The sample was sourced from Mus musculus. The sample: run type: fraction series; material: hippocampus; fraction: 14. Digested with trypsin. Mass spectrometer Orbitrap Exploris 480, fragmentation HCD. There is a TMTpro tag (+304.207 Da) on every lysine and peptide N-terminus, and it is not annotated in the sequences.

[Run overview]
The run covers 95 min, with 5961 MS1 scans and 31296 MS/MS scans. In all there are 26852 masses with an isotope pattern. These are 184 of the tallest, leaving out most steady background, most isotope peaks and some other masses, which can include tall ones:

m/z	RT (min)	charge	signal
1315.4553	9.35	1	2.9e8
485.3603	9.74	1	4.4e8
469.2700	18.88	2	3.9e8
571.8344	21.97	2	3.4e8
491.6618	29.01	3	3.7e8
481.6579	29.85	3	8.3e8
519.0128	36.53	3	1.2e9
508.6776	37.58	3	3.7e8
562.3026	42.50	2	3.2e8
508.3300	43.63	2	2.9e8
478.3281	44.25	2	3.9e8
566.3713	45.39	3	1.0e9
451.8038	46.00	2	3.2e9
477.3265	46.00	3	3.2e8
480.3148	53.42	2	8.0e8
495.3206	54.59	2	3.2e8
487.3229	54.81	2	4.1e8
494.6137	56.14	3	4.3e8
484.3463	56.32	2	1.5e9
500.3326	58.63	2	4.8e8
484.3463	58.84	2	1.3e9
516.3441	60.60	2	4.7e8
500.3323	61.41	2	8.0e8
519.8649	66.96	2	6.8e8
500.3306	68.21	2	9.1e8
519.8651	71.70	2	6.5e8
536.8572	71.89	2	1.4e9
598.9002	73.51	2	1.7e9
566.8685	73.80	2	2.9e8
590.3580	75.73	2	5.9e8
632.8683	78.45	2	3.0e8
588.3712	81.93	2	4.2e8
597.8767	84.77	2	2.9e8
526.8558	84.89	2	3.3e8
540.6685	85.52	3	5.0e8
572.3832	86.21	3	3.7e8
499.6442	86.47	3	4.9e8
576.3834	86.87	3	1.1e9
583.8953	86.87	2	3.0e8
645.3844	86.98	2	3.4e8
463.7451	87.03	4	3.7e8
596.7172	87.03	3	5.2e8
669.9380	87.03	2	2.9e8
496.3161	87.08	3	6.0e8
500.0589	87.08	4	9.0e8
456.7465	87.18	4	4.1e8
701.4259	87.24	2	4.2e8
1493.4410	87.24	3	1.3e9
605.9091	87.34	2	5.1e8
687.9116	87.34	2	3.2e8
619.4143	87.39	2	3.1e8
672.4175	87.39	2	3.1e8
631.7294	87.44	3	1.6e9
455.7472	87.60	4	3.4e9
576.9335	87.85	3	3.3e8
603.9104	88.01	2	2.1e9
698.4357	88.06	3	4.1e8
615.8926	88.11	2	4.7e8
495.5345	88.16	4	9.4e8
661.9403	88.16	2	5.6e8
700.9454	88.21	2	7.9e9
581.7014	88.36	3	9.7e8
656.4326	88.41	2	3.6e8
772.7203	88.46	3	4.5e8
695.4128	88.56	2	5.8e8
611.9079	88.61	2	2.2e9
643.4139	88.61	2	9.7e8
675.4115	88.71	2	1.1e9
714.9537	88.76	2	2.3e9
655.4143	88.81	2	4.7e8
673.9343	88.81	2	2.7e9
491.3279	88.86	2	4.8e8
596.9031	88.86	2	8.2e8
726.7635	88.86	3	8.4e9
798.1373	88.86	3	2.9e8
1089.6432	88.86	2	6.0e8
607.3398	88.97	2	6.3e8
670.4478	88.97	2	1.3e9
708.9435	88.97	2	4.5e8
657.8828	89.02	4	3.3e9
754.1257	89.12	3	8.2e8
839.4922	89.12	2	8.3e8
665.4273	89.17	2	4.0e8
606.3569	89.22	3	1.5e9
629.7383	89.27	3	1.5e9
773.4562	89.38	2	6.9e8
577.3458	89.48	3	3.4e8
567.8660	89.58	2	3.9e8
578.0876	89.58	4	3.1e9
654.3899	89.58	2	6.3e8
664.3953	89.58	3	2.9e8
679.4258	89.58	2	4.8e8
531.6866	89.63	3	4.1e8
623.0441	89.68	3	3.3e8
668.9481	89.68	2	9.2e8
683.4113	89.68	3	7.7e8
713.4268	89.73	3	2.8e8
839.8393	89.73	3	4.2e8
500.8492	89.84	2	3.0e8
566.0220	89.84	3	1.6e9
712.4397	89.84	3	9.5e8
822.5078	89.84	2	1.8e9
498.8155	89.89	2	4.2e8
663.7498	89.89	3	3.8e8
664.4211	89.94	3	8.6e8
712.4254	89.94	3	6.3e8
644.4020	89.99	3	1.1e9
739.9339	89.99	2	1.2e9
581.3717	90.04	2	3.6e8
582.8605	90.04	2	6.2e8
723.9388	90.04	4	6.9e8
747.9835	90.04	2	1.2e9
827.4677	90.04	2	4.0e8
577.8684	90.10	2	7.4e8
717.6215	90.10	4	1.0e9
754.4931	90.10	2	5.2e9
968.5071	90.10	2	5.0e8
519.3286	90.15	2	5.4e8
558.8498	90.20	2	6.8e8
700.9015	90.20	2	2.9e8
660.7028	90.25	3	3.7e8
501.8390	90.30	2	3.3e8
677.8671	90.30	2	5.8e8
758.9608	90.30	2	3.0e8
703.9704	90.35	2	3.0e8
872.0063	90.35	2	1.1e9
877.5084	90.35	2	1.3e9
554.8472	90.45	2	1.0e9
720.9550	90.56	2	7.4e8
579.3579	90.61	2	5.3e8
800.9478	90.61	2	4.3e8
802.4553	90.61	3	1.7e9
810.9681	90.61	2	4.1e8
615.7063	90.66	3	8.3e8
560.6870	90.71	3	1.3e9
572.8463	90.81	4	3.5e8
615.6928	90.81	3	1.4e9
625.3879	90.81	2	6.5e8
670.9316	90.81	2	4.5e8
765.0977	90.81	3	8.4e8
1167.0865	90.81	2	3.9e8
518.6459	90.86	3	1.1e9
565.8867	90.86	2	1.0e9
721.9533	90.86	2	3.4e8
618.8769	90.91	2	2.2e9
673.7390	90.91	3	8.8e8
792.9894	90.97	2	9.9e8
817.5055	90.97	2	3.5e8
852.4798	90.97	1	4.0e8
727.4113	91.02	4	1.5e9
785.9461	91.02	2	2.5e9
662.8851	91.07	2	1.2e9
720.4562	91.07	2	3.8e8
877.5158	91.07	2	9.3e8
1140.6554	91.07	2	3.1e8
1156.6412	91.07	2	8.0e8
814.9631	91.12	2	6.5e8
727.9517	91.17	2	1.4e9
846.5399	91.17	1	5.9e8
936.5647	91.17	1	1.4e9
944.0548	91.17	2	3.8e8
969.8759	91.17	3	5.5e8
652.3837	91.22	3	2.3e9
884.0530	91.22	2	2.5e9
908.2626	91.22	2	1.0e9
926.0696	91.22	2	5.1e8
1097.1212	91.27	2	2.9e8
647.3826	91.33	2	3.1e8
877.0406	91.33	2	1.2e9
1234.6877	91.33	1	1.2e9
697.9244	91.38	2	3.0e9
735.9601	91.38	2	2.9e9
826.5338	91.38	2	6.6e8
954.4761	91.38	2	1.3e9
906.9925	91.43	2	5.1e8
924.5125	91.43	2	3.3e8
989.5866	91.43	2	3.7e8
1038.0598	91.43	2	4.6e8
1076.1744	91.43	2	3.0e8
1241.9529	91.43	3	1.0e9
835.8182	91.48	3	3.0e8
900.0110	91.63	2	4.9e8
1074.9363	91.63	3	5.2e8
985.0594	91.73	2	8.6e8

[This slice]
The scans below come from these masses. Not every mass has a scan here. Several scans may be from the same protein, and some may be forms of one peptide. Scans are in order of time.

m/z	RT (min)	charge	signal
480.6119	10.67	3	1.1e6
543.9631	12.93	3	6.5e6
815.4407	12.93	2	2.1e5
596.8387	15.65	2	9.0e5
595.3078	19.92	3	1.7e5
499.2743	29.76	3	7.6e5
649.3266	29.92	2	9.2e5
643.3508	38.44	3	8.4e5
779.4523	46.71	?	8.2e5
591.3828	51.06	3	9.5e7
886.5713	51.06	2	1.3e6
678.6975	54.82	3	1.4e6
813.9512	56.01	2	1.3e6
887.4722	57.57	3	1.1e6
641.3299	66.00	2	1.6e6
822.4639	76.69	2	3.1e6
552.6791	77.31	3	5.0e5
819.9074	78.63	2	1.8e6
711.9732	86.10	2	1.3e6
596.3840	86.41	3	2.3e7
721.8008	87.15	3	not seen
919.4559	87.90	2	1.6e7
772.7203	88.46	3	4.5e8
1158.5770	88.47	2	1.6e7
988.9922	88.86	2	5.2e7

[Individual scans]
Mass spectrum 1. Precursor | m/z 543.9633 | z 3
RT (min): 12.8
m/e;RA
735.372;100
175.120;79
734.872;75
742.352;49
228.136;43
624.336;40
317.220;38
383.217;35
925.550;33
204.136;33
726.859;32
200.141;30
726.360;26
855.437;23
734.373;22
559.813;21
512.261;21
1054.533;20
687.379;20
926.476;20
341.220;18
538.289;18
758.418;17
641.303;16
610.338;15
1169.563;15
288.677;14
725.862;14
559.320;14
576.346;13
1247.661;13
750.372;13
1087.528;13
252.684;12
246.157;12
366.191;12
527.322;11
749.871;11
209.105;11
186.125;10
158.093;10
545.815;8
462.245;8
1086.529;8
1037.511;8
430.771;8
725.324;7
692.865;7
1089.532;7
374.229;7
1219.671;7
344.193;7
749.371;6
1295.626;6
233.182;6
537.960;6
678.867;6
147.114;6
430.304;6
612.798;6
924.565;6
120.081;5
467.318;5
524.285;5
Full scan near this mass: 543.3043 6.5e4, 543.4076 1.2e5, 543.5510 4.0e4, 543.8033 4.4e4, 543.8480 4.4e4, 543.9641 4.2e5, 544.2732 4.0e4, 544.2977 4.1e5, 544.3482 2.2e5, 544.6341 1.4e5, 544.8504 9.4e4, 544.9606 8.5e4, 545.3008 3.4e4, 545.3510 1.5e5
Identified fragments: 158.093 y1-NH3, 175.120 y1, 209.105 int. HA, 246.157 y2, 288.677 b2++, 344.193 b3-NH3++, 366.191 y3-NH3, 383.217 y3, 512.261 y4, 537.960 precursor-H2O+++, 538.289 precursor-NH3+++, 559.320 b2-NH3, 559.813 b7++, 576.346 b2, 624.336 b8++, 641.303 y5, 687.379 b3-NH3, 692.865 b9++, 725.324 y6-NH3, 742.352 y6, 758.418 b4-NH3, 855.437 y7, 926.476 y8, 1037.511 y9-NH3, 1054.533 y9, 1169.563 y10, 1219.671 a8, 1247.661 b8
Leading candidate: RDQALTEEHAR
How sure: very strong, 99%
Could also be: none in contention
Source protein: Alpha-actinin-1 (Actn1, Q7TPR4)

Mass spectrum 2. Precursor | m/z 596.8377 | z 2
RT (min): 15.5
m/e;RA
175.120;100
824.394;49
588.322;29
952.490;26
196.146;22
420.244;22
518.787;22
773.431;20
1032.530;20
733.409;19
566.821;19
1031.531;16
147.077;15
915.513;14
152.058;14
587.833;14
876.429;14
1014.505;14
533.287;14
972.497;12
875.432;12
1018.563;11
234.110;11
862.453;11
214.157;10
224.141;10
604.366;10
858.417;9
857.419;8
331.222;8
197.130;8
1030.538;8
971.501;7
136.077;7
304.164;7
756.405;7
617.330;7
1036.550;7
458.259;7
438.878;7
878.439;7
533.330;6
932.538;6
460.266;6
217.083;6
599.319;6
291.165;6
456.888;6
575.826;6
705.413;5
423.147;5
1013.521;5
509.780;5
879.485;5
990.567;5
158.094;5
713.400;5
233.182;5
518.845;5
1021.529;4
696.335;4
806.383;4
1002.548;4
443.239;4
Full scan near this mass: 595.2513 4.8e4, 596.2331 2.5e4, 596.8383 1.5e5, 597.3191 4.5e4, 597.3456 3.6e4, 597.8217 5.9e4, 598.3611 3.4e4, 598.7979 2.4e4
Identified fragments: 158.094 y1-NH3, 175.120 y1, 331.222 y2, 420.244 b1, 443.239 y3-NH3, 460.266 y3, 509.780 b6++, 533.330 b2, 587.833 precursor-H2O++, 588.322 precursor-NH3++, 604.366 b3, 705.413 a4, 733.409 b4, 756.405 y6-NH3, 773.431 y6, 862.453 b5, 990.567 a6, 1018.563 b6
Leading candidate: DLAEERR
How sure: moderate, 75%
Could also be: DIAEERR [very weak, 20%]
Leucine and isoleucine cannot be told apart here.
Source protein: Spectrin beta chain, non-erythrocytic 1 (Sptbn1, Q62261) (or a close relative)

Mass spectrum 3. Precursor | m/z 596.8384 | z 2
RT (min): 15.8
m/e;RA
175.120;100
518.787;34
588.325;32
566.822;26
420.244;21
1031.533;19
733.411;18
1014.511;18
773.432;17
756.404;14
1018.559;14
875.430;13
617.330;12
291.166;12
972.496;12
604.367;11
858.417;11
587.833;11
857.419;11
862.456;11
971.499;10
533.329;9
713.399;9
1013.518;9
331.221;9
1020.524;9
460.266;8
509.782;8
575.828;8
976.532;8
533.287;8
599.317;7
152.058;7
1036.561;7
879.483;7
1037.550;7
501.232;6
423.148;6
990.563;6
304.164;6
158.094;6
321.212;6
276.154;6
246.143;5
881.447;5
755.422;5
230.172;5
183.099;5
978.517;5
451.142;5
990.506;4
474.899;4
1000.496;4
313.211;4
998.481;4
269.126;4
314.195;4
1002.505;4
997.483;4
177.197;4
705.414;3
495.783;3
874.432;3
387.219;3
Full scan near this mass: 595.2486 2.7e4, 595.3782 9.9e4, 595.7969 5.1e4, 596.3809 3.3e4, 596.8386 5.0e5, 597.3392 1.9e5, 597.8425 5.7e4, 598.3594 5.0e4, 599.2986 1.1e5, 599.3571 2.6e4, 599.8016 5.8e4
Identified fragments: 158.094 y1-NH3, 175.120 y1, 313.211 y2-H2O, 314.195 y2-NH3, 331.221 y2, 387.219 y6++, 420.244 b1, 460.266 y3, 509.782 b6++, 533.329 b2, 587.833 precursor-H2O++, 588.325 precursor-NH3++, 604.367 b3, 705.414 a4, 733.411 b4, 755.422 y6-H2O, 756.404 y6-NH3, 773.432 y6, 862.456 b5, 990.563 a6, 1018.559 b6
Leading candidate: DLAEERR
How sure: moderate, 75%
Could also be: DIAEERR [very weak, 20%]
Leucine and isoleucine cannot be told apart here.
Source protein: Spectrin beta chain, non-erythrocytic 1 (Sptbn1, Q62261) (or a close relative)

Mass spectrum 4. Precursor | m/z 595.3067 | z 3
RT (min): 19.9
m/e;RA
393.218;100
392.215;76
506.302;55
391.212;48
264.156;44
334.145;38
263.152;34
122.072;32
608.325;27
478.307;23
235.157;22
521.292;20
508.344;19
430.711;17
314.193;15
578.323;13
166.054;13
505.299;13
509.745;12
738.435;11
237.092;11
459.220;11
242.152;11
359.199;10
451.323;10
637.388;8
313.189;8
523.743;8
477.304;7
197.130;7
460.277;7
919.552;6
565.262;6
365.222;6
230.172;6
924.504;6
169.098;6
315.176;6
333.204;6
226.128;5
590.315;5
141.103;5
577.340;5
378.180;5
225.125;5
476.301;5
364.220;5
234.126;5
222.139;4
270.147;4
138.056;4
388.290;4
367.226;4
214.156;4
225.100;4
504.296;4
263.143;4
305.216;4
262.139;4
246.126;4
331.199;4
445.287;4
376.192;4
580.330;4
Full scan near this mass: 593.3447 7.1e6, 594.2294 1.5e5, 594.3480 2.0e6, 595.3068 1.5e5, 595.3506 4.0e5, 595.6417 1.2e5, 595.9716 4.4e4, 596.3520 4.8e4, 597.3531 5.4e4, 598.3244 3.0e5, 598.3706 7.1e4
Identified fragments: 305.216 tag ion, 430.711 b5++, 451.323 y1, 459.220 b6++, 508.344 y2, 521.292 b2, 523.743 b7++, 565.262 b8-H2O++, 580.330 a3, 590.315 b3-H2O, 608.325 b3, 637.388 y3, 738.435 y4, 924.504 y6
Leading candidate: TDSHDGETEGK
How sure: very strong, 99%
Could also be: none in contention
Source protein: Docking protein 1 (Dok1, P97465)

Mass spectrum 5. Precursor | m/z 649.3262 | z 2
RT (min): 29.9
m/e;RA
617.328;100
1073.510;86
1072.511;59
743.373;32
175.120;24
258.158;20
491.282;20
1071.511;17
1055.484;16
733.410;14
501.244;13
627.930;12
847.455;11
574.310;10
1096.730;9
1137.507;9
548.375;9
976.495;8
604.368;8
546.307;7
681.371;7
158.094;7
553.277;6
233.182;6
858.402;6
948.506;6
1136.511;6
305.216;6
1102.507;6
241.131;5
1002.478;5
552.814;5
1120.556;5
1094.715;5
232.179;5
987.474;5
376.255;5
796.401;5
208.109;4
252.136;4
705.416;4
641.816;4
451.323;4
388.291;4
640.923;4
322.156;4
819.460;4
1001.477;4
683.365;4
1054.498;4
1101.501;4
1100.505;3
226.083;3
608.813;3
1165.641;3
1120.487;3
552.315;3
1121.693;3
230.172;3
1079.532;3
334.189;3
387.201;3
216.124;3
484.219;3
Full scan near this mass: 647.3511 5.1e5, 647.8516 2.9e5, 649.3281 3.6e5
Identified fragments: 158.094 y1-NH3, 175.120 y1, 258.158 y2-CH4SO, 305.216 tag ion, 322.156 y2, 376.255 b1, 387.201 y3-CH4SO, 491.282 b2, 501.244 y4-CH4SO, 604.368 b3, 617.328 precursor-CH4SO++, 705.416 a4, 733.410 b4, 743.373 y6-CH4SO, 819.460 a5, 847.455 b5, 858.402 y7-CH4SO, 948.506 a6, 976.495 b6
Leading candidate: ADLENEM(ox)R
How sure: strong, 90%
Could also be: none in contention
Source protein: GTP-binding protein 4 (Gtpbp4, Q99ME9)

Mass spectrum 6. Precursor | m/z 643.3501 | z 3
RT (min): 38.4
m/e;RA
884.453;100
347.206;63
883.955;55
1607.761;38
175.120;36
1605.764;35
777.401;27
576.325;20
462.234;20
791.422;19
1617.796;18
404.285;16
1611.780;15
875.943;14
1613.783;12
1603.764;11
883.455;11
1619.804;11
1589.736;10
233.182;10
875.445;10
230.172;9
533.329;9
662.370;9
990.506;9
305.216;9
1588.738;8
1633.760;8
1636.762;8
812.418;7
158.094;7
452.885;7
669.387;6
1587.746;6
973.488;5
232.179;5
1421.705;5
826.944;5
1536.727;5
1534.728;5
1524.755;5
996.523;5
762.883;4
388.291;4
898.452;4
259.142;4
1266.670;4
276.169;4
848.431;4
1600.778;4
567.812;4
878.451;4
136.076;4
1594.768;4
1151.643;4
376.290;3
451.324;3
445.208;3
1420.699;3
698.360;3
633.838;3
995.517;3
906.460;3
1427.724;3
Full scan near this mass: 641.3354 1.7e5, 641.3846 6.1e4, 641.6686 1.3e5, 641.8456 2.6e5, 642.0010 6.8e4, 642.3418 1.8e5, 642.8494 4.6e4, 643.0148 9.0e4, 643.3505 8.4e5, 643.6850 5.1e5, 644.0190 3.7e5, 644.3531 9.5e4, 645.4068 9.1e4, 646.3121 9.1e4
Identified fragments: 158.094 y1-NH3, 175.120 y1, 259.142 y2-NH3, 276.169 y2, 305.216 tag ion, 347.206 y3, 376.290 a1, 404.285 b1, 445.208 y4-NH3, 462.234 y4, 533.329 b2, 567.812 y7-NH3++, 576.325 y7++, 633.838 y8++, 662.370 b3, 669.387 b6++, 698.360 y9++, 762.883 y10++, 777.401 b4, 791.422 b8++, 826.944 b9++, 1151.643 y7, 1266.670 y8, 1524.755 y10
Leading candidate: VEEDQKEDATR
How sure: very strong, 99%
Could also be: none in contention
Source protein: DnaJ homolog subfamily C member 9 (Dnajc9, Q91WN1)

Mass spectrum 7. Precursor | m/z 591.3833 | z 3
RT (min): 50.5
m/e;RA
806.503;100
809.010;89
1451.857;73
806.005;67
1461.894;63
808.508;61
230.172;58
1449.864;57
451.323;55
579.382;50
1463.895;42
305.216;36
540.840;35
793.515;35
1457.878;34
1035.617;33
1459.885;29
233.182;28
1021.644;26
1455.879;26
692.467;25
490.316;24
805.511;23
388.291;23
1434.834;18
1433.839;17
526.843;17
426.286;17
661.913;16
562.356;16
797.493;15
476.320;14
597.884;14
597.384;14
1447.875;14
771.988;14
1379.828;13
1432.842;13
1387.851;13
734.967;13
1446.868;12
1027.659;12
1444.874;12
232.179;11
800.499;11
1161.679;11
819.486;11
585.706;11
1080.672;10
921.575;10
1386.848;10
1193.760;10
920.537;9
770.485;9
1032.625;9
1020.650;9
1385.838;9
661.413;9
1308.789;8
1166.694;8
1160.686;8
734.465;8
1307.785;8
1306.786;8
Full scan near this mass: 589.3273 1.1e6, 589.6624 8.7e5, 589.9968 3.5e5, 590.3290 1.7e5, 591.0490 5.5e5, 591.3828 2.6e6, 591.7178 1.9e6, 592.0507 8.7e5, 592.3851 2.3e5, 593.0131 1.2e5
Identified fragments: 305.216 tag ion, 426.286 b2++, 451.323 y1, 490.316 b3++, 540.840 b4++, 562.356 y2-NH3, 579.382 y2, 585.706 precursor-NH3+++, 597.384 b5++, 597.884 b5++ M+1, 661.413 b6++, 692.467 y3, 793.515 y4, 921.575 y5, 1035.617 y6, 1080.672 b4, 1193.760 b5
Leading candidate: KNQTLQK
How sure: very strong, 99%
Could also be: none in contention
Source protein: Spectrin beta chain, non-erythrocytic 1 (Sptbn1, Q62261) (or a close relative)

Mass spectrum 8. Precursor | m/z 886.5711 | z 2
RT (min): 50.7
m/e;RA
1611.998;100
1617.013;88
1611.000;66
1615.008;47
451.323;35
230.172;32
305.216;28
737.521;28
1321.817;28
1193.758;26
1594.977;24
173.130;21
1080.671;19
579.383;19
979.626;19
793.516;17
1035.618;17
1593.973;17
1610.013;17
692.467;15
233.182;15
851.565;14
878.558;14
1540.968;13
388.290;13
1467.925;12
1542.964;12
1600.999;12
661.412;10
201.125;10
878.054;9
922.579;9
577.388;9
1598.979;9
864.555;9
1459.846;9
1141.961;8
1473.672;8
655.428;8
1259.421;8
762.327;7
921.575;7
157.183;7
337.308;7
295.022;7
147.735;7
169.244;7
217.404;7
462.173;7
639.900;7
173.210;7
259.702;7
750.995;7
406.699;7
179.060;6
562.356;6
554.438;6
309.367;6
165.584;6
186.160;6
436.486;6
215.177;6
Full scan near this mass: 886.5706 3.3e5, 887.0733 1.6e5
Same neutral mass as scan 7, at another charge and at about the same time. The peaks in common include scan 7's b5, b6++, y1, y2, y3, y4, y5 and y6.
Identified fragments: 305.216 tag ion, 451.323 y1, 562.356 y2-NH3, 579.383 y2, 661.412 b6++, 692.467 y3, 737.521 b1, 793.516 y4, 851.565 b2, 878.054 precursor-NH3++, 878.558 precursor-NH3++ M+1, 921.575 y5, 979.626 b3, 1035.618 y6, 1080.671 b4, 1193.758 b5, 1321.817 b6
Leading candidate: KNQTLQK
How sure: very strong, 99%
Could also be: none in contention
Source protein: Spectrin beta chain, non-erythrocytic 1 (Sptbn1, Q62261) (or a close relative)

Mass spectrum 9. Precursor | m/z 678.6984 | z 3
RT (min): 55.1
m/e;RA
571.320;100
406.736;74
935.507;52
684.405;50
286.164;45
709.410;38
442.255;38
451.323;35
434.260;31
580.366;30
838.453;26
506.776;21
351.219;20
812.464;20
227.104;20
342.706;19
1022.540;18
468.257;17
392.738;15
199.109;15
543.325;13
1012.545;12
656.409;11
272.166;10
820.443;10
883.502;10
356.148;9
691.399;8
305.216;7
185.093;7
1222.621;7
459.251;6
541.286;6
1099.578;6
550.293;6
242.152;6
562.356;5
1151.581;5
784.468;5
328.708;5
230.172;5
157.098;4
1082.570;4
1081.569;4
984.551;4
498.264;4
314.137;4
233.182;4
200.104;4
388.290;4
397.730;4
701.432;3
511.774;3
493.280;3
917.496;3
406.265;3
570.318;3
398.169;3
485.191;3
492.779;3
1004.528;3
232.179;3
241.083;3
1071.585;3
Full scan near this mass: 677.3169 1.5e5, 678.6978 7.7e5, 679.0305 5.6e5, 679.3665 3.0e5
Identified fragments: 157.098 int. SP-CO, 185.093 int. SP, 199.109 int. PE-CO, 200.104 int. QA, 227.104 int. PE, 242.152 int. LQ, 286.164 b2++, 305.216 tag ion, 314.137 int. ESP, 342.706 b3++, 356.148 int. PEE, 397.730 b4-H2O++, 406.265 a1, 406.736 b4++, 434.260 b1, 442.255 b5++, 451.323 y1, 459.251 y5-H2O++, 468.257 y5++, 485.191 int. PEEE, 498.264 b6-NH3++, 506.776 b6++, 511.774 y6++, 541.286 b7-H2O++, 543.325 a2, 550.293 b7++, 562.356 y2-H2O, 571.320 b2, 580.366 y2, 656.409 a3, 684.405 b3, 691.399 y3-H2O, 709.410 y3, 784.468 a4, 812.464 b4, 820.443 y4-H2O, 838.453 y4, 883.502 b5, 917.496 y5-H2O, 935.507 y5, 984.551 a6, 1004.528 y6-H2O, 1012.545 b6, 1022.540 y6, 1071.585 a7, 1081.569 b7-H2O, 1082.570 b7-H2O M+1, 1099.578 b7, 1151.581 y7, 1222.621 y8
Leading candidate: EHLQAESPEEEK
How sure: very strong, 99%
Could also be: none in contention
Source protein: Kinesin-like protein KIF21B (Kif21b, Q9QXL1)

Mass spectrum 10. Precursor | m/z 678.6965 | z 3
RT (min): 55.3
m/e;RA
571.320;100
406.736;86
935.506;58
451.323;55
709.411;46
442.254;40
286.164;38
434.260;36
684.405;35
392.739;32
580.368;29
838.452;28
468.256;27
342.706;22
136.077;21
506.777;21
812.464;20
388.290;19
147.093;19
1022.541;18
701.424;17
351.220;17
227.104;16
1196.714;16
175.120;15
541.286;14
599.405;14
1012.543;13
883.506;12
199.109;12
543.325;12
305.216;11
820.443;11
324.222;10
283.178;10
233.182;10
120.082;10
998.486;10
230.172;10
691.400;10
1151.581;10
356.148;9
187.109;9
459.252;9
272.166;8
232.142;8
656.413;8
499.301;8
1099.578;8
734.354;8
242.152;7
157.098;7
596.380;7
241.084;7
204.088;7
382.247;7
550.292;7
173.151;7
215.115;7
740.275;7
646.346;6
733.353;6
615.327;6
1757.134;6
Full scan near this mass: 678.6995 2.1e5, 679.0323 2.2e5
The same precursor as scan 9 and at about the same time. The peaks in common include that scan's y1, y2, y3, y4, y5, y5++, y6 and y7.
Identified fragments: 199.109 int. PE-CO, 227.104 int. PE, 242.152 int. LQ, 286.164 b2++, 305.216 tag ion, 342.706 b3++, 356.148 int. PEE, 406.736 b4++, 434.260 b1, 442.254 b5++, 451.323 y1, 459.252 y5-H2O++, 468.256 y5++, 506.777 b6++, 541.286 b7-H2O++, 543.325 a2, 550.292 b7++, 571.320 b2, 580.368 y2, 656.413 a3, 684.405 b3, 691.400 y3-H2O, 709.411 y3, 812.464 b4, 820.443 y4-H2O, 838.452 y4, 883.506 b5, 935.506 y5, 1012.543 b6, 1022.541 y6, 1099.578 b7, 1151.581 y7
Leading candidate: EHLQAESPEEEK
How sure: very strong, 99%
Could also be: none in contention
Source protein: Kinesin-like protein KIF21B (Kif21b, Q9QXL1)

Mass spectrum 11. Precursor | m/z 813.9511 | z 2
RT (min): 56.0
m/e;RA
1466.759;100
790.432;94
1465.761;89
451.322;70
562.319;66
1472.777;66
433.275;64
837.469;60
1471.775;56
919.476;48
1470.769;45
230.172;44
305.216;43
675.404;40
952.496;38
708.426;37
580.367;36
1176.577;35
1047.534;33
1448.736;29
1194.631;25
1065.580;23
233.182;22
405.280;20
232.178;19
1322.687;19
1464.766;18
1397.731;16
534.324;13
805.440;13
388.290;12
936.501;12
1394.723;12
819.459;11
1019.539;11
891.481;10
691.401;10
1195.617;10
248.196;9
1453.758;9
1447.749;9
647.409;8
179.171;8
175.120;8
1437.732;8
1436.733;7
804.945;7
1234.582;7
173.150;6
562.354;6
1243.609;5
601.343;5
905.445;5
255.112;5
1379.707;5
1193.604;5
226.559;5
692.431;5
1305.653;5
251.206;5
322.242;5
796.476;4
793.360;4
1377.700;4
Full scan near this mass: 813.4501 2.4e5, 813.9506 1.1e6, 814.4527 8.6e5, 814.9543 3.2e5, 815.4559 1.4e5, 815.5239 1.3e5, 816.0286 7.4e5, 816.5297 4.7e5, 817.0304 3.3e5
Identified fragments: 305.216 tag ion, 405.280 a1, 433.275 b1, 451.322 y1, 534.324 a2, 562.319 b2, 562.354 y2-H2O, 580.367 y2, 647.409 a3, 675.404 b3, 691.401 y3-NH3, 708.426 y3, 790.432 b4, 804.945 precursor-H2O++, 805.440 precursor-NH3++, 819.459 y4-H2O, 837.469 y4, 891.481 a5, 919.476 b5, 952.496 y5, 1019.539 a6, 1047.534 b6, 1065.580 y6, 1176.577 b7, 1194.631 y7
Leading candidate: QELDEQEK
How sure: very strong, 99%
Could also be: none in contention
Source protein: Structural maintenance of chromosomes flexible hinge domain-containing protein 1 (Smchd1, Q6P5D8)

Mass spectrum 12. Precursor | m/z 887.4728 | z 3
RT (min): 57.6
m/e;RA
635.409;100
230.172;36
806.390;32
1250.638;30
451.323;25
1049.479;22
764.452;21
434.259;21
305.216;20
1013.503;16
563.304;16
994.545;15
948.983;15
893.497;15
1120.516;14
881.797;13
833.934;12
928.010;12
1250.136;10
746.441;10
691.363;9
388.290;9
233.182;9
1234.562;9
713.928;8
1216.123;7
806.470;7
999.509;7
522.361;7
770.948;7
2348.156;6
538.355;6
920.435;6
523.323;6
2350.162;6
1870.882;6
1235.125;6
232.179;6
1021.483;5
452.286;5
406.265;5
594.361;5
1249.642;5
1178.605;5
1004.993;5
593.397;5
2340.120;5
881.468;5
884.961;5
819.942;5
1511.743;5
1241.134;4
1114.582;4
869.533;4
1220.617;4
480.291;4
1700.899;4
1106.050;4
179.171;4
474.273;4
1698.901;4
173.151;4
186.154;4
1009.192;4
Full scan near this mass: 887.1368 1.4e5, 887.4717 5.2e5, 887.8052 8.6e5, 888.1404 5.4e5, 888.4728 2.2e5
Identified fragments: 305.216 tag ion, 406.265 a1, 434.259 b1, 451.323 y1, 538.355 y2, 563.304 b2, 635.409 y3, 691.363 b3, 713.928 y7++, 746.441 y4-H2O, 764.452 y4, 770.948 y8++, 806.390 b4, 806.470 y9++, 833.934 b9++, 881.468 precursor-H2O+++, 881.797 precursor-NH3+++, 893.497 y5, 920.435 b5, 928.010 y11++, 948.983 b11++, 994.545 y6, 1004.993 b12-NH3++, 1013.503 b12++, 1021.483 a6, 1049.479 b6, 1120.516 b7, 1234.562 b8
Leading candidate: EEQDNEANKTEEPSK
How sure: very strong, 99%
Could also be: none in contention
Source protein: Broad substrate specificity ATP-binding cassette transporter ABCG2 (Abcg2, Q7TMS5)

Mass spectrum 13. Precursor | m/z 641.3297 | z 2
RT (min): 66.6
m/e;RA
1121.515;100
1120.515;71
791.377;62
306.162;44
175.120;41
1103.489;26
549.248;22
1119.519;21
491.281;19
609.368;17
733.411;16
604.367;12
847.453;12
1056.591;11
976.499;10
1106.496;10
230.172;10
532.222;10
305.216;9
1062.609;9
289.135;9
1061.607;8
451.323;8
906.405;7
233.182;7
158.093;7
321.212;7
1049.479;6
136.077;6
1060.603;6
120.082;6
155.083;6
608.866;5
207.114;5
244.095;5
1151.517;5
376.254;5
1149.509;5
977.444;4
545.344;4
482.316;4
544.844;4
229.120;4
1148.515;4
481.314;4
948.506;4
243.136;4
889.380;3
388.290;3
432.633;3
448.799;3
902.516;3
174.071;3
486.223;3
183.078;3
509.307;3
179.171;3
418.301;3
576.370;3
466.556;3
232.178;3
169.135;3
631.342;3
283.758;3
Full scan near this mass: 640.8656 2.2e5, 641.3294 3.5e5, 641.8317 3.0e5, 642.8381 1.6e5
Against scan 5, the neutral mass is about 15.99 Da lighter. Recurring here: that scan's b1, b2, b3, b4, b5, b6 and y1. Shifted by that mass: scan 5's y2 to 306.162.
Identified fragments: 158.093 y1-NH3, 175.120 y1, 289.135 y2-NH3, 305.216 tag ion, 306.162 y2, 376.254 b1, 486.223 int. LENE, 491.281 b2, 532.222 y4-NH3, 549.248 y4, 576.370 a3, 604.367 b3, 733.411 b4, 791.377 y6, 847.453 b5, 889.380 y7-NH3, 906.405 y7, 948.506 a6, 976.499 b6
Leading candidate: ADLENEMR
How sure: very strong, 99%
Could also be: none in contention
Source protein: GTP-binding protein 4 (Gtpbp4, Q99ME9)

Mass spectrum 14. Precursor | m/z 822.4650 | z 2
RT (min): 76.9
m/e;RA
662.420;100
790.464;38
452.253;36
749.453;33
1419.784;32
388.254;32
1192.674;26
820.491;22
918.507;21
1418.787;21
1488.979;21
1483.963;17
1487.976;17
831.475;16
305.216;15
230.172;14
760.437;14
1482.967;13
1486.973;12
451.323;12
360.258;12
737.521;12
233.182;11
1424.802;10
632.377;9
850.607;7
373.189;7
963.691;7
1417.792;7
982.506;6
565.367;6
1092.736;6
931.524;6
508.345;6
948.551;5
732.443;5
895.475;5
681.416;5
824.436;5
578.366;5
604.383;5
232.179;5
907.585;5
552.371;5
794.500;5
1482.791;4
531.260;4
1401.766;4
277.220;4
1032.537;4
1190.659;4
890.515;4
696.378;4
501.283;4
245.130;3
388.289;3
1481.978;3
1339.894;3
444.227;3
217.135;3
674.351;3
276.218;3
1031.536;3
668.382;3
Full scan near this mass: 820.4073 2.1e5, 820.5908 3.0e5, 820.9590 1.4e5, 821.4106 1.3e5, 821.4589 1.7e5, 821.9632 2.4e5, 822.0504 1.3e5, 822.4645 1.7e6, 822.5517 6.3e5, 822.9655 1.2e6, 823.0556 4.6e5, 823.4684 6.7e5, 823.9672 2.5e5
Identified fragments: 305.216 tag ion, 373.189 int. PFQ, 444.227 int. PFQA, 451.323 y1, 452.253 b1, 508.345 y2, 531.260 int. PFQAS, 565.367 y3, 632.377 b3-CH4SO, 662.420 y4, 668.382 a3, 696.378 b3, 749.453 y5, 760.437 b4-CH4SO, 790.464 precursor-CH4SO++, 820.491 y6, 824.436 b4, 831.475 b5-CH4SO, 895.475 b5, 918.507 b6-CH4SO, 931.524 y7-NH3, 948.551 y7, 982.506 b6, 1192.674 y9
Leading candidate: M(ox)PFQASPGGK
How sure: very strong, 99%
Could also be: none in contention
Source protein: Methyl-CpG-binding protein 2 (Mecp2, Q9Z2D6)

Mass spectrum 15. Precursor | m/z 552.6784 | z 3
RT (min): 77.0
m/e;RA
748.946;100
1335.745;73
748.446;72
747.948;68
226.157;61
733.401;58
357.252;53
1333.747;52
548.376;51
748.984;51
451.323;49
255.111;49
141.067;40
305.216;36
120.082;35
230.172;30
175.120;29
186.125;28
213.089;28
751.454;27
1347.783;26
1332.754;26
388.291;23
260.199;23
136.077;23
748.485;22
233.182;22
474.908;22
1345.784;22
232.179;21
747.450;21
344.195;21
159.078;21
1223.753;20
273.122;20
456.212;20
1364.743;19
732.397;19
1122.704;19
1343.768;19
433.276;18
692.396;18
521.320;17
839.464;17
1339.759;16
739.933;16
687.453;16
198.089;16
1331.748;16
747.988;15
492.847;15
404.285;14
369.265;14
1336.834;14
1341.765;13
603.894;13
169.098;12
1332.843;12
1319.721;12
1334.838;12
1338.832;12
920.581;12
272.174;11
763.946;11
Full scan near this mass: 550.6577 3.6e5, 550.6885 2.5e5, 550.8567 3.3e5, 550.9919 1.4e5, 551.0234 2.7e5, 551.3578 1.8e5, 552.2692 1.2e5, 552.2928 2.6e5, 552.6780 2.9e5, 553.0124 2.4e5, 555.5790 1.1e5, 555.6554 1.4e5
Identified fragments: 120.082 immonium F, 305.216 tag ion, 433.276 b1, 451.323 y1, 548.376 y2, 687.453 y3-NH3, 692.396 b4, 839.464 b5, 1122.704 y7, 1223.753 y8
Leading candidate: QTSAFLRPK
How sure: strong, 90%
Could also be: none in contention
Source protein: Protein unc-80 homolog (Unc80, Q8BLN6)

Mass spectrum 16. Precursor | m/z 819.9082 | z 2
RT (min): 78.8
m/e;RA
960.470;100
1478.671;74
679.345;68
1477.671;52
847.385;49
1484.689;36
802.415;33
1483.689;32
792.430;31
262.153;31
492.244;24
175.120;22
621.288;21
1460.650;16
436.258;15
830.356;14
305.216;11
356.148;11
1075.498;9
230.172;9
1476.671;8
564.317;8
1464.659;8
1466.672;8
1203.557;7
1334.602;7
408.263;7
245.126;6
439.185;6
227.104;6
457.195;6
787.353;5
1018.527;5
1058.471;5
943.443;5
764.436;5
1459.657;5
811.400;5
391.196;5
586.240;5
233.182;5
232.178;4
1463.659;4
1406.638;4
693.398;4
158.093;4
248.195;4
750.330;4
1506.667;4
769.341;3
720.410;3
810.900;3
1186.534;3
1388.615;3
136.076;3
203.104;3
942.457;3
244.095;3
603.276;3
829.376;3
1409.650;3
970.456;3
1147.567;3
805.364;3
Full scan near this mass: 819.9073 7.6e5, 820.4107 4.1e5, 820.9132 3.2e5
Identified fragments: 158.093 y1-NH3, 175.120 y1, 227.104 int. PE, 244.095 int. QD, 245.126 y2-NH3, 262.153 y2, 305.216 tag ion, 356.148 int. PEE, 391.196 y3, 408.263 a1, 436.258 b1, 457.195 int. PEET, 492.244 y4, 564.317 b2, 586.240 int. PEETE, 603.276 y5-H2O, 621.288 y5, 679.345 b3, 750.330 y6, 764.436 a4, 792.430 b4, 810.900 precursor-H2O++, 811.400 precursor-NH3++, 829.376 y7-H2O, 830.356 y7-NH3, 847.385 y7, 942.457 y8-H2O, 943.443 y8-NH3, 960.470 y8, 1018.527 b6, 1058.471 y9-NH3, 1075.498 y9, 1147.567 b7, 1186.534 y10-NH3, 1203.557 y10
Leading candidate: MQDIPEETESR
How sure: very strong, 99%
Could also be: none in contention
Source protein: Rho guanine nucleotide exchange factor 2 (Arhgef2, Q60875)

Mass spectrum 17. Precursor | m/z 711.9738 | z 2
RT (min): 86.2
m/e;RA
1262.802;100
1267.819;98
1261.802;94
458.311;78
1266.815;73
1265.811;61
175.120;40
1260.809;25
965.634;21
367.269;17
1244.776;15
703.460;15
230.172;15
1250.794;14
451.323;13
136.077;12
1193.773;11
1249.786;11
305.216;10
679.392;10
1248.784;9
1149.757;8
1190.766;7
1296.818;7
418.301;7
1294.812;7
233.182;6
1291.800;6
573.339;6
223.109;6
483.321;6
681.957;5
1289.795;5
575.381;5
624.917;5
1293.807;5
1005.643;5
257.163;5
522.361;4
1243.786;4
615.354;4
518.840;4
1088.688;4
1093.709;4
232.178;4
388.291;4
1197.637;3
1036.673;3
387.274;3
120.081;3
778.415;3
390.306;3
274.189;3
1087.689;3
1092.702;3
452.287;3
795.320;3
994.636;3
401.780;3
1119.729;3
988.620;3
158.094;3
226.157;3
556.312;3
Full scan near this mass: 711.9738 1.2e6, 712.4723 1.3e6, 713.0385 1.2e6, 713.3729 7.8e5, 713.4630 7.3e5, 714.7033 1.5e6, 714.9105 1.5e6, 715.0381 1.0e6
Identified fragments: 158.094 y1-NH3, 175.120 y1, 257.163 y2-NH3, 274.189 y2, 305.216 tag ion, 387.274 y3, 390.306 a1, 418.301 b1, 458.311 y4, 518.840 b4++, 556.312 y5-NH3, 573.339 y5, 575.381 b5++, 624.917 b6++, 703.460 precursor-NH3++, 965.634 b3, 988.620 y6-NH3, 1005.643 y6, 1036.673 b4, 1149.757 b5
Leading candidate: LKDALVR
How sure: very strong, 99%
Could also be: none in contention
Source protein: Dynactin subunit 1 (Dctn1, O08788)

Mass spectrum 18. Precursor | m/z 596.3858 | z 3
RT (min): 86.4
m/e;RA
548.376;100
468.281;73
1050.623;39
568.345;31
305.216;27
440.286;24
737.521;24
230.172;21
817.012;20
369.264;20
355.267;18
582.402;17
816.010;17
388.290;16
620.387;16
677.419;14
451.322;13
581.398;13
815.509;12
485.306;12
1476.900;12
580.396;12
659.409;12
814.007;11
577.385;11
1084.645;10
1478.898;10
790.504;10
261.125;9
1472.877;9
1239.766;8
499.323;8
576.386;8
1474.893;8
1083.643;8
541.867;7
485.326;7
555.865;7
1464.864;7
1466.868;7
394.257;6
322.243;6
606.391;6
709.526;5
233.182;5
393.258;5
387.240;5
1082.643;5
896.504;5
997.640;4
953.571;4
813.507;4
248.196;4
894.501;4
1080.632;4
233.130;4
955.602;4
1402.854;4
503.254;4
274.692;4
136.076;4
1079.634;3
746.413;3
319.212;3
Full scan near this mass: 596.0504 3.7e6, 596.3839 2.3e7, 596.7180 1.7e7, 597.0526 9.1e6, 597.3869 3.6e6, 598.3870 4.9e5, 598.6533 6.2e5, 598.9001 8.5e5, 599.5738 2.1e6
Identified fragments: 136.076 immonium Y, 233.130 int. PY-CO, 261.125 int. PY, 274.692 y2++, 305.216 tag ion, 369.264 b1++, 387.240 y4-NH3++, 451.322 y1, 468.281 y5-H2O++, 499.323 b3++, 503.254 int. PYLE, 548.376 y2, 555.865 b4++, 620.387 b5++, 659.409 y3-H2O, 677.419 y3, 709.526 a1, 737.521 b1, 790.504 y4, 953.571 y5, 997.640 b3, 1050.623 y6, 1239.766 b5
Leading candidate: KPYLEPK
How sure: very strong, 99%
Could also be: none in contention
Source protein: Ubiquitin carboxyl-terminal hydrolase 4 (Usp4, P35123)

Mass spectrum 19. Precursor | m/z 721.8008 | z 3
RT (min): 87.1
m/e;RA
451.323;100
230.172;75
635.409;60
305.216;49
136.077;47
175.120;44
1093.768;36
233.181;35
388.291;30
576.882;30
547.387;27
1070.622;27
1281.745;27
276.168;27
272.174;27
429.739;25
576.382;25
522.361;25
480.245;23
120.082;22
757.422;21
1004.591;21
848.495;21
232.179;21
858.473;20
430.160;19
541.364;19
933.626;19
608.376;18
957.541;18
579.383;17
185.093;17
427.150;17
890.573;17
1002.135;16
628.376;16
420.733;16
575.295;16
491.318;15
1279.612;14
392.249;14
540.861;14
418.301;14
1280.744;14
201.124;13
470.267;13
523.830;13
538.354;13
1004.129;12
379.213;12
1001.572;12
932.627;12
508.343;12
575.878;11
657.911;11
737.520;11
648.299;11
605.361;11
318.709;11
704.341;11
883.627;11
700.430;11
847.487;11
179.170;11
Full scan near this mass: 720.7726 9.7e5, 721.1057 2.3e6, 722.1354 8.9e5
Identified fragments: 305.216 tag ion, 379.213 b4++, 392.249 b1, 420.733 b5-H2O++, 429.739 b5++, 451.323 y1, 470.267 b6-H2O++, 491.318 b2, 547.387 y4++, 628.376 b3, 757.422 b4, 858.473 b5, 883.627 y2, 957.541 b6, 1070.622 b7, 1093.768 y4
Leading candidate: SVHETVLPIKK
How sure: very strong, 99%
Could also be: none in contention
Source protein: Methyl-CpG-binding protein 2 (Mecp2, Q9Z2D6)

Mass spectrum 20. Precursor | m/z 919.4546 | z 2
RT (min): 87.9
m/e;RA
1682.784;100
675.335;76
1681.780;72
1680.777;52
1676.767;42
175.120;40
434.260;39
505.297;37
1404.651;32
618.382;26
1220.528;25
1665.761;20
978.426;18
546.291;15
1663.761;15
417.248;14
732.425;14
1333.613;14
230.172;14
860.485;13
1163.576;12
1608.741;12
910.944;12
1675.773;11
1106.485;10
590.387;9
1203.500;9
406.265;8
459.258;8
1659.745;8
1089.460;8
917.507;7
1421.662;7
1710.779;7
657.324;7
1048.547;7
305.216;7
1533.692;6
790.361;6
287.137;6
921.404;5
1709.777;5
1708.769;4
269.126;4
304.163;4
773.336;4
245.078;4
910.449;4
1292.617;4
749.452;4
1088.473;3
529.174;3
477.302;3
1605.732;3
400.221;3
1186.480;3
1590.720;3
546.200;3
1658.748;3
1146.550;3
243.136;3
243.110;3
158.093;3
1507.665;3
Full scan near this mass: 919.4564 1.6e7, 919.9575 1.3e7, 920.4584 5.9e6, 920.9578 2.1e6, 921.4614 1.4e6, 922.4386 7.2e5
Identified fragments: 158.093 y1-NH3, 175.120 y1, 243.110 int. NQ, 243.136 int. EL, 245.078 int. DE, 287.137 y2-NH3, 304.163 y2, 305.216 tag ion, 400.221 y3-NH3, 406.265 a1, 417.248 y3, 434.260 b1, 477.302 a2, 505.297 b2, 546.291 y4, 590.387 a3, 618.382 b3, 657.324 y5-H2O, 675.335 y5, 732.425 b4, 773.336 y6-NH3, 790.361 y6, 860.485 b5, 910.449 precursor-H2O++, 910.944 precursor-NH3++, 917.507 b6, 921.404 y7, 978.426 y8, 1048.547 b7, 1088.473 y9-H2O, 1089.460 y9-NH3, 1106.485 y9, 1146.550 b8-NH3, 1163.576 b8, 1203.500 y10-NH3, 1220.528 y10, 1292.617 b9, 1333.613 y11, 1404.651 y12, 1421.662 b10
Leading candidate: EAINQGMDEELER
How sure: very strong, 99%
Could also be: none in contention
Source protein: Pyruvate dehydrogenase E1 component subunit beta, mitochondrial (Pdhb, Q9D051)

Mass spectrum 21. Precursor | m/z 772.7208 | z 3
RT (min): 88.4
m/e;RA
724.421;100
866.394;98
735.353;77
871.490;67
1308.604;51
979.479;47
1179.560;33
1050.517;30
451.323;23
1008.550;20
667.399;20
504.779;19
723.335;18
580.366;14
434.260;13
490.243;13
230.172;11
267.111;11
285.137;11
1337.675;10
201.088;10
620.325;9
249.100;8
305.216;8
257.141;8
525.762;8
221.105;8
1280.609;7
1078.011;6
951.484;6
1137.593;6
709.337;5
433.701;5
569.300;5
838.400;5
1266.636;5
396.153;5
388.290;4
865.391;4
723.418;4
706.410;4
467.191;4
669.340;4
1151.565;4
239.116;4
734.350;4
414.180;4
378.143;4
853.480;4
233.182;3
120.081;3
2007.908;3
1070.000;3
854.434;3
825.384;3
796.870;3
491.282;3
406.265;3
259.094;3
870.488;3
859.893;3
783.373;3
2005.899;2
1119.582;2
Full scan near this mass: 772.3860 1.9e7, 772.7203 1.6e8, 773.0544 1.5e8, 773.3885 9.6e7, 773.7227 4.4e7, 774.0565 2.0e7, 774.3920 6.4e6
Identified fragments: 120.081 immonium F, 201.088 int. AE, 239.116 int. EH-CO, 249.100 int. EH-H2O, 257.141 int. HF-CO, 259.094 int. EE, 267.111 int. EH, 285.137 int. HF, 305.216 tag ion, 378.143 int. EEH-H2O, 396.153 int. EEH, 406.265 a1, 414.180 int. EHF, 434.260 b1, 451.323 y1, 467.191 int. AEEH, 491.282 b2, 504.779 y6++, 569.300 y7++, 580.366 y2, 620.325 b3, 667.399 y3, 669.340 y9++, 706.410 y4-H2O, 723.335 b10++, 724.421 y4, 735.353 b4, 796.870 b11++, 825.384 b12++, 838.400 a5, 853.480 y5-H2O, 859.893 b13-H2O++, 866.394 b5, 871.490 y5, 951.484 a6, 979.479 b6, 1008.550 y6, 1050.517 b7, 1119.582 y7-H2O, 1137.593 y7, 1151.565 a8, 1179.560 b8, 1266.636 y8, 1280.609 a9, 1308.604 b9, 1337.675 y9
Leading candidate: EGEDMIAEEHFGSEK
How sure: very strong, 99%
Could also be: none in contention
Source protein: Spectrin beta chain, non-erythrocytic 1 (Sptbn1, Q62261)

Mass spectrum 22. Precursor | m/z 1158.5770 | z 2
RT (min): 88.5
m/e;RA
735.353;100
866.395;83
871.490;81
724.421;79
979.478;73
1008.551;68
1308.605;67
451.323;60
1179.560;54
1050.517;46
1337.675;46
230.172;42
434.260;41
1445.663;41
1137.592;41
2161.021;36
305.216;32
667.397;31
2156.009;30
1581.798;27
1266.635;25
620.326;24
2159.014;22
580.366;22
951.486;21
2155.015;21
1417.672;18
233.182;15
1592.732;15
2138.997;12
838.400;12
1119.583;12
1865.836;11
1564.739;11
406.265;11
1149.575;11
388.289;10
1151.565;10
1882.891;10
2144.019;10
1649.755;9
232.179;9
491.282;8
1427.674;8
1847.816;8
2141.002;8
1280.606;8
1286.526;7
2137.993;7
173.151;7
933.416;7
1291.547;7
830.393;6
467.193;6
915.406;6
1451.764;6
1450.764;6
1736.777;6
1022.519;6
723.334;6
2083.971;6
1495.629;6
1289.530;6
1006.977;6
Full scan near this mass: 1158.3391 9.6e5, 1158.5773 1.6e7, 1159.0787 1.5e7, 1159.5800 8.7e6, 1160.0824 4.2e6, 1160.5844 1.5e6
The same neutral mass as scan 21, in a different charge state and at about the same time. The peaks in common include that scan's y2, y3, y4, y5, y6, y7, y8 and y9.
Identified fragments: 305.216 tag ion, 406.265 a1, 434.260 b1, 451.323 y1, 467.193 int. AEEH, 491.282 b2, 580.366 y2, 620.326 b3, 667.397 y3, 723.334 b10++, 724.421 y4, 735.353 b4, 838.400 a5, 866.395 b5, 871.490 y5, 933.416 b14++, 951.486 a6, 979.478 b6, 1008.551 y6, 1022.519 a7, 1050.517 b7, 1119.583 y7-H2O, 1137.592 y7, 1149.575 precursor-H2O++, 1151.565 a8, 1179.560 b8, 1266.635 y8, 1280.606 a9, 1308.605 b9, 1337.675 y9, 1417.672 a10, 1445.663 b10, 1450.764 y10, 1451.764 y10 M+1, 1564.739 a11, 1581.798 y11, 1592.732 b11, 1649.755 b12, 1736.777 b13, 1847.816 b14-H2O, 1865.836 b14, 1882.891 y14
Leading candidate: EGEDMIAEEHFGSEK
How sure: very strong, 99%
Could also be: none in contention
Source protein: Spectrin beta chain, non-erythrocytic 1 (Sptbn1, Q62261)

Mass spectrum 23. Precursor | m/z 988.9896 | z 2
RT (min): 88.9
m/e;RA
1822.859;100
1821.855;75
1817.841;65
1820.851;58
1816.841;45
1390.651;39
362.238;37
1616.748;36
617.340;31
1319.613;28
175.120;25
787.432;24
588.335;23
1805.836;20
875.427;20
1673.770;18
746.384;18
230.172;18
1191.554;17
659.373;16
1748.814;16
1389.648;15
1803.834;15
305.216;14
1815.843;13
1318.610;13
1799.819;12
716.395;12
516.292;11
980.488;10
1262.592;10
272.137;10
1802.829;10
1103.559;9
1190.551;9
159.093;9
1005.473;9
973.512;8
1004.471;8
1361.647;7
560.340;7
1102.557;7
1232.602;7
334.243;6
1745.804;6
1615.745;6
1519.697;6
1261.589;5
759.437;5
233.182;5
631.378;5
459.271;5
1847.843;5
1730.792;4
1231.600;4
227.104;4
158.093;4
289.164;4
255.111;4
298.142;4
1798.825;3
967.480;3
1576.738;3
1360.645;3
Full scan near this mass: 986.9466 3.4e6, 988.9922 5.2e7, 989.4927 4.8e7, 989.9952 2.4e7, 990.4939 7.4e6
Identified fragments: 158.093 y1-NH3, 159.093 immonium W, 175.120 y1, 272.137 y2-NH3, 289.164 y2, 298.142 int. PEA, 305.216 tag ion, 334.243 a1, 362.238 b1, 459.271 y4, 516.292 y5, 560.340 a3, 588.335 b3, 617.340 y6, 631.378 a4, 659.373 b4, 716.395 b5, 746.384 y7, 759.437 a6, 787.432 b6, 875.427 y8, 973.512 b7, 980.488 precursor-NH3++, 1004.471 y9, 1005.473 y9 M+1, 1102.557 b8, 1103.559 b8 M+1, 1190.551 y10, 1231.600 b9, 1261.589 y11, 1318.610 y12, 1360.645 b10, 1389.648 y13, 1615.745 y15
Leading candidate: GPEAGAWEEETGGLNR
How sure: very strong, 99%
Could also be: none in contention
Source protein: Ras and Rab interactor 1 (Rin1, Q921Q7)

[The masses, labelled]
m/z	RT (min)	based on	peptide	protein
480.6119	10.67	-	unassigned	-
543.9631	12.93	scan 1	RDQALTEEHAR	Actn1
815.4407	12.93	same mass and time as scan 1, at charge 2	RDQALTEEHAR	Actn1
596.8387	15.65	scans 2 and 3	DLAEERR (I or L uncertain)	Sptbn1 (or a close relative)
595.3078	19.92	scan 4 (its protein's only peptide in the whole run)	TDSHDGETEGK	Dok1 (rests on one peptide)
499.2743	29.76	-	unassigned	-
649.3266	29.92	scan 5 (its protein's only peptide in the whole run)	ADLENEM(ox)R	Gtpbp4 (rests on one peptide)
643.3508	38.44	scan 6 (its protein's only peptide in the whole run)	VEEDQKEDATR	Dnajc9 (rests on one peptide)
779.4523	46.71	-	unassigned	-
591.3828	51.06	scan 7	KNQTLQK	Sptbn1 (or a close relative)
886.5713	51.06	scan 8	KNQTLQK	Sptbn1 (or a close relative)
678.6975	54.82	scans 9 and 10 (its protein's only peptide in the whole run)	EHLQAESPEEEK	Kif21b (rests on one peptide)
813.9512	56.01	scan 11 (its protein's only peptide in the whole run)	QELDEQEK	Smchd1 (rests on one peptide)
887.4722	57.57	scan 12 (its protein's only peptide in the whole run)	EEQDNEANKTEEPSK	Abcg2 (rests on one peptide)
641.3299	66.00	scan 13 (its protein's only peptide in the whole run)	ADLENEMR	Gtpbp4 (rests on one peptide)
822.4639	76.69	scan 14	M(ox)PFQASPGGK	Mecp2
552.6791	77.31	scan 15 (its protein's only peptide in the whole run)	QTSAFLRPK	Unc80 (rests on one peptide)
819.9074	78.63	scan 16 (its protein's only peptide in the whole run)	MQDIPEETESR	Arhgef2 (rests on one peptide)
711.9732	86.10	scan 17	LKDALVR	Dctn1
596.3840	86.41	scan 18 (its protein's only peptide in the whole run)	KPYLEPK	Usp4 (rests on one peptide)
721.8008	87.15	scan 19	SVHETVLPIKK	Mecp2
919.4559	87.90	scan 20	EAINQGMDEELER	Pdhb
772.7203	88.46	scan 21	EGEDMIAEEHFGSEK	Sptbn1
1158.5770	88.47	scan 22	EGEDMIAEEHFGSEK	Sptbn1
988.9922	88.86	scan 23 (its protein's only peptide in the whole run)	GPEAGAWEEETGGLNR	Rin1 (rests on one peptide)

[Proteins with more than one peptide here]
- Scans 2, 3, 7, 8, 21 and 22: 3 peptides of Spectrin beta chain, non-erythrocytic 1 (Sptbn1, Q62261). These scans cover residues 700-714, 1526-1532 and 1685-1691 of its 2363 residues. 2 of the peptides could also come from a close relative.
- Scans 14 and 19: 2 peptides of Methyl-CpG-binding protein 2 (Mecp2, Q9Z2D6). These scans cover residues 224-233 and 295-305 of its 484 residues.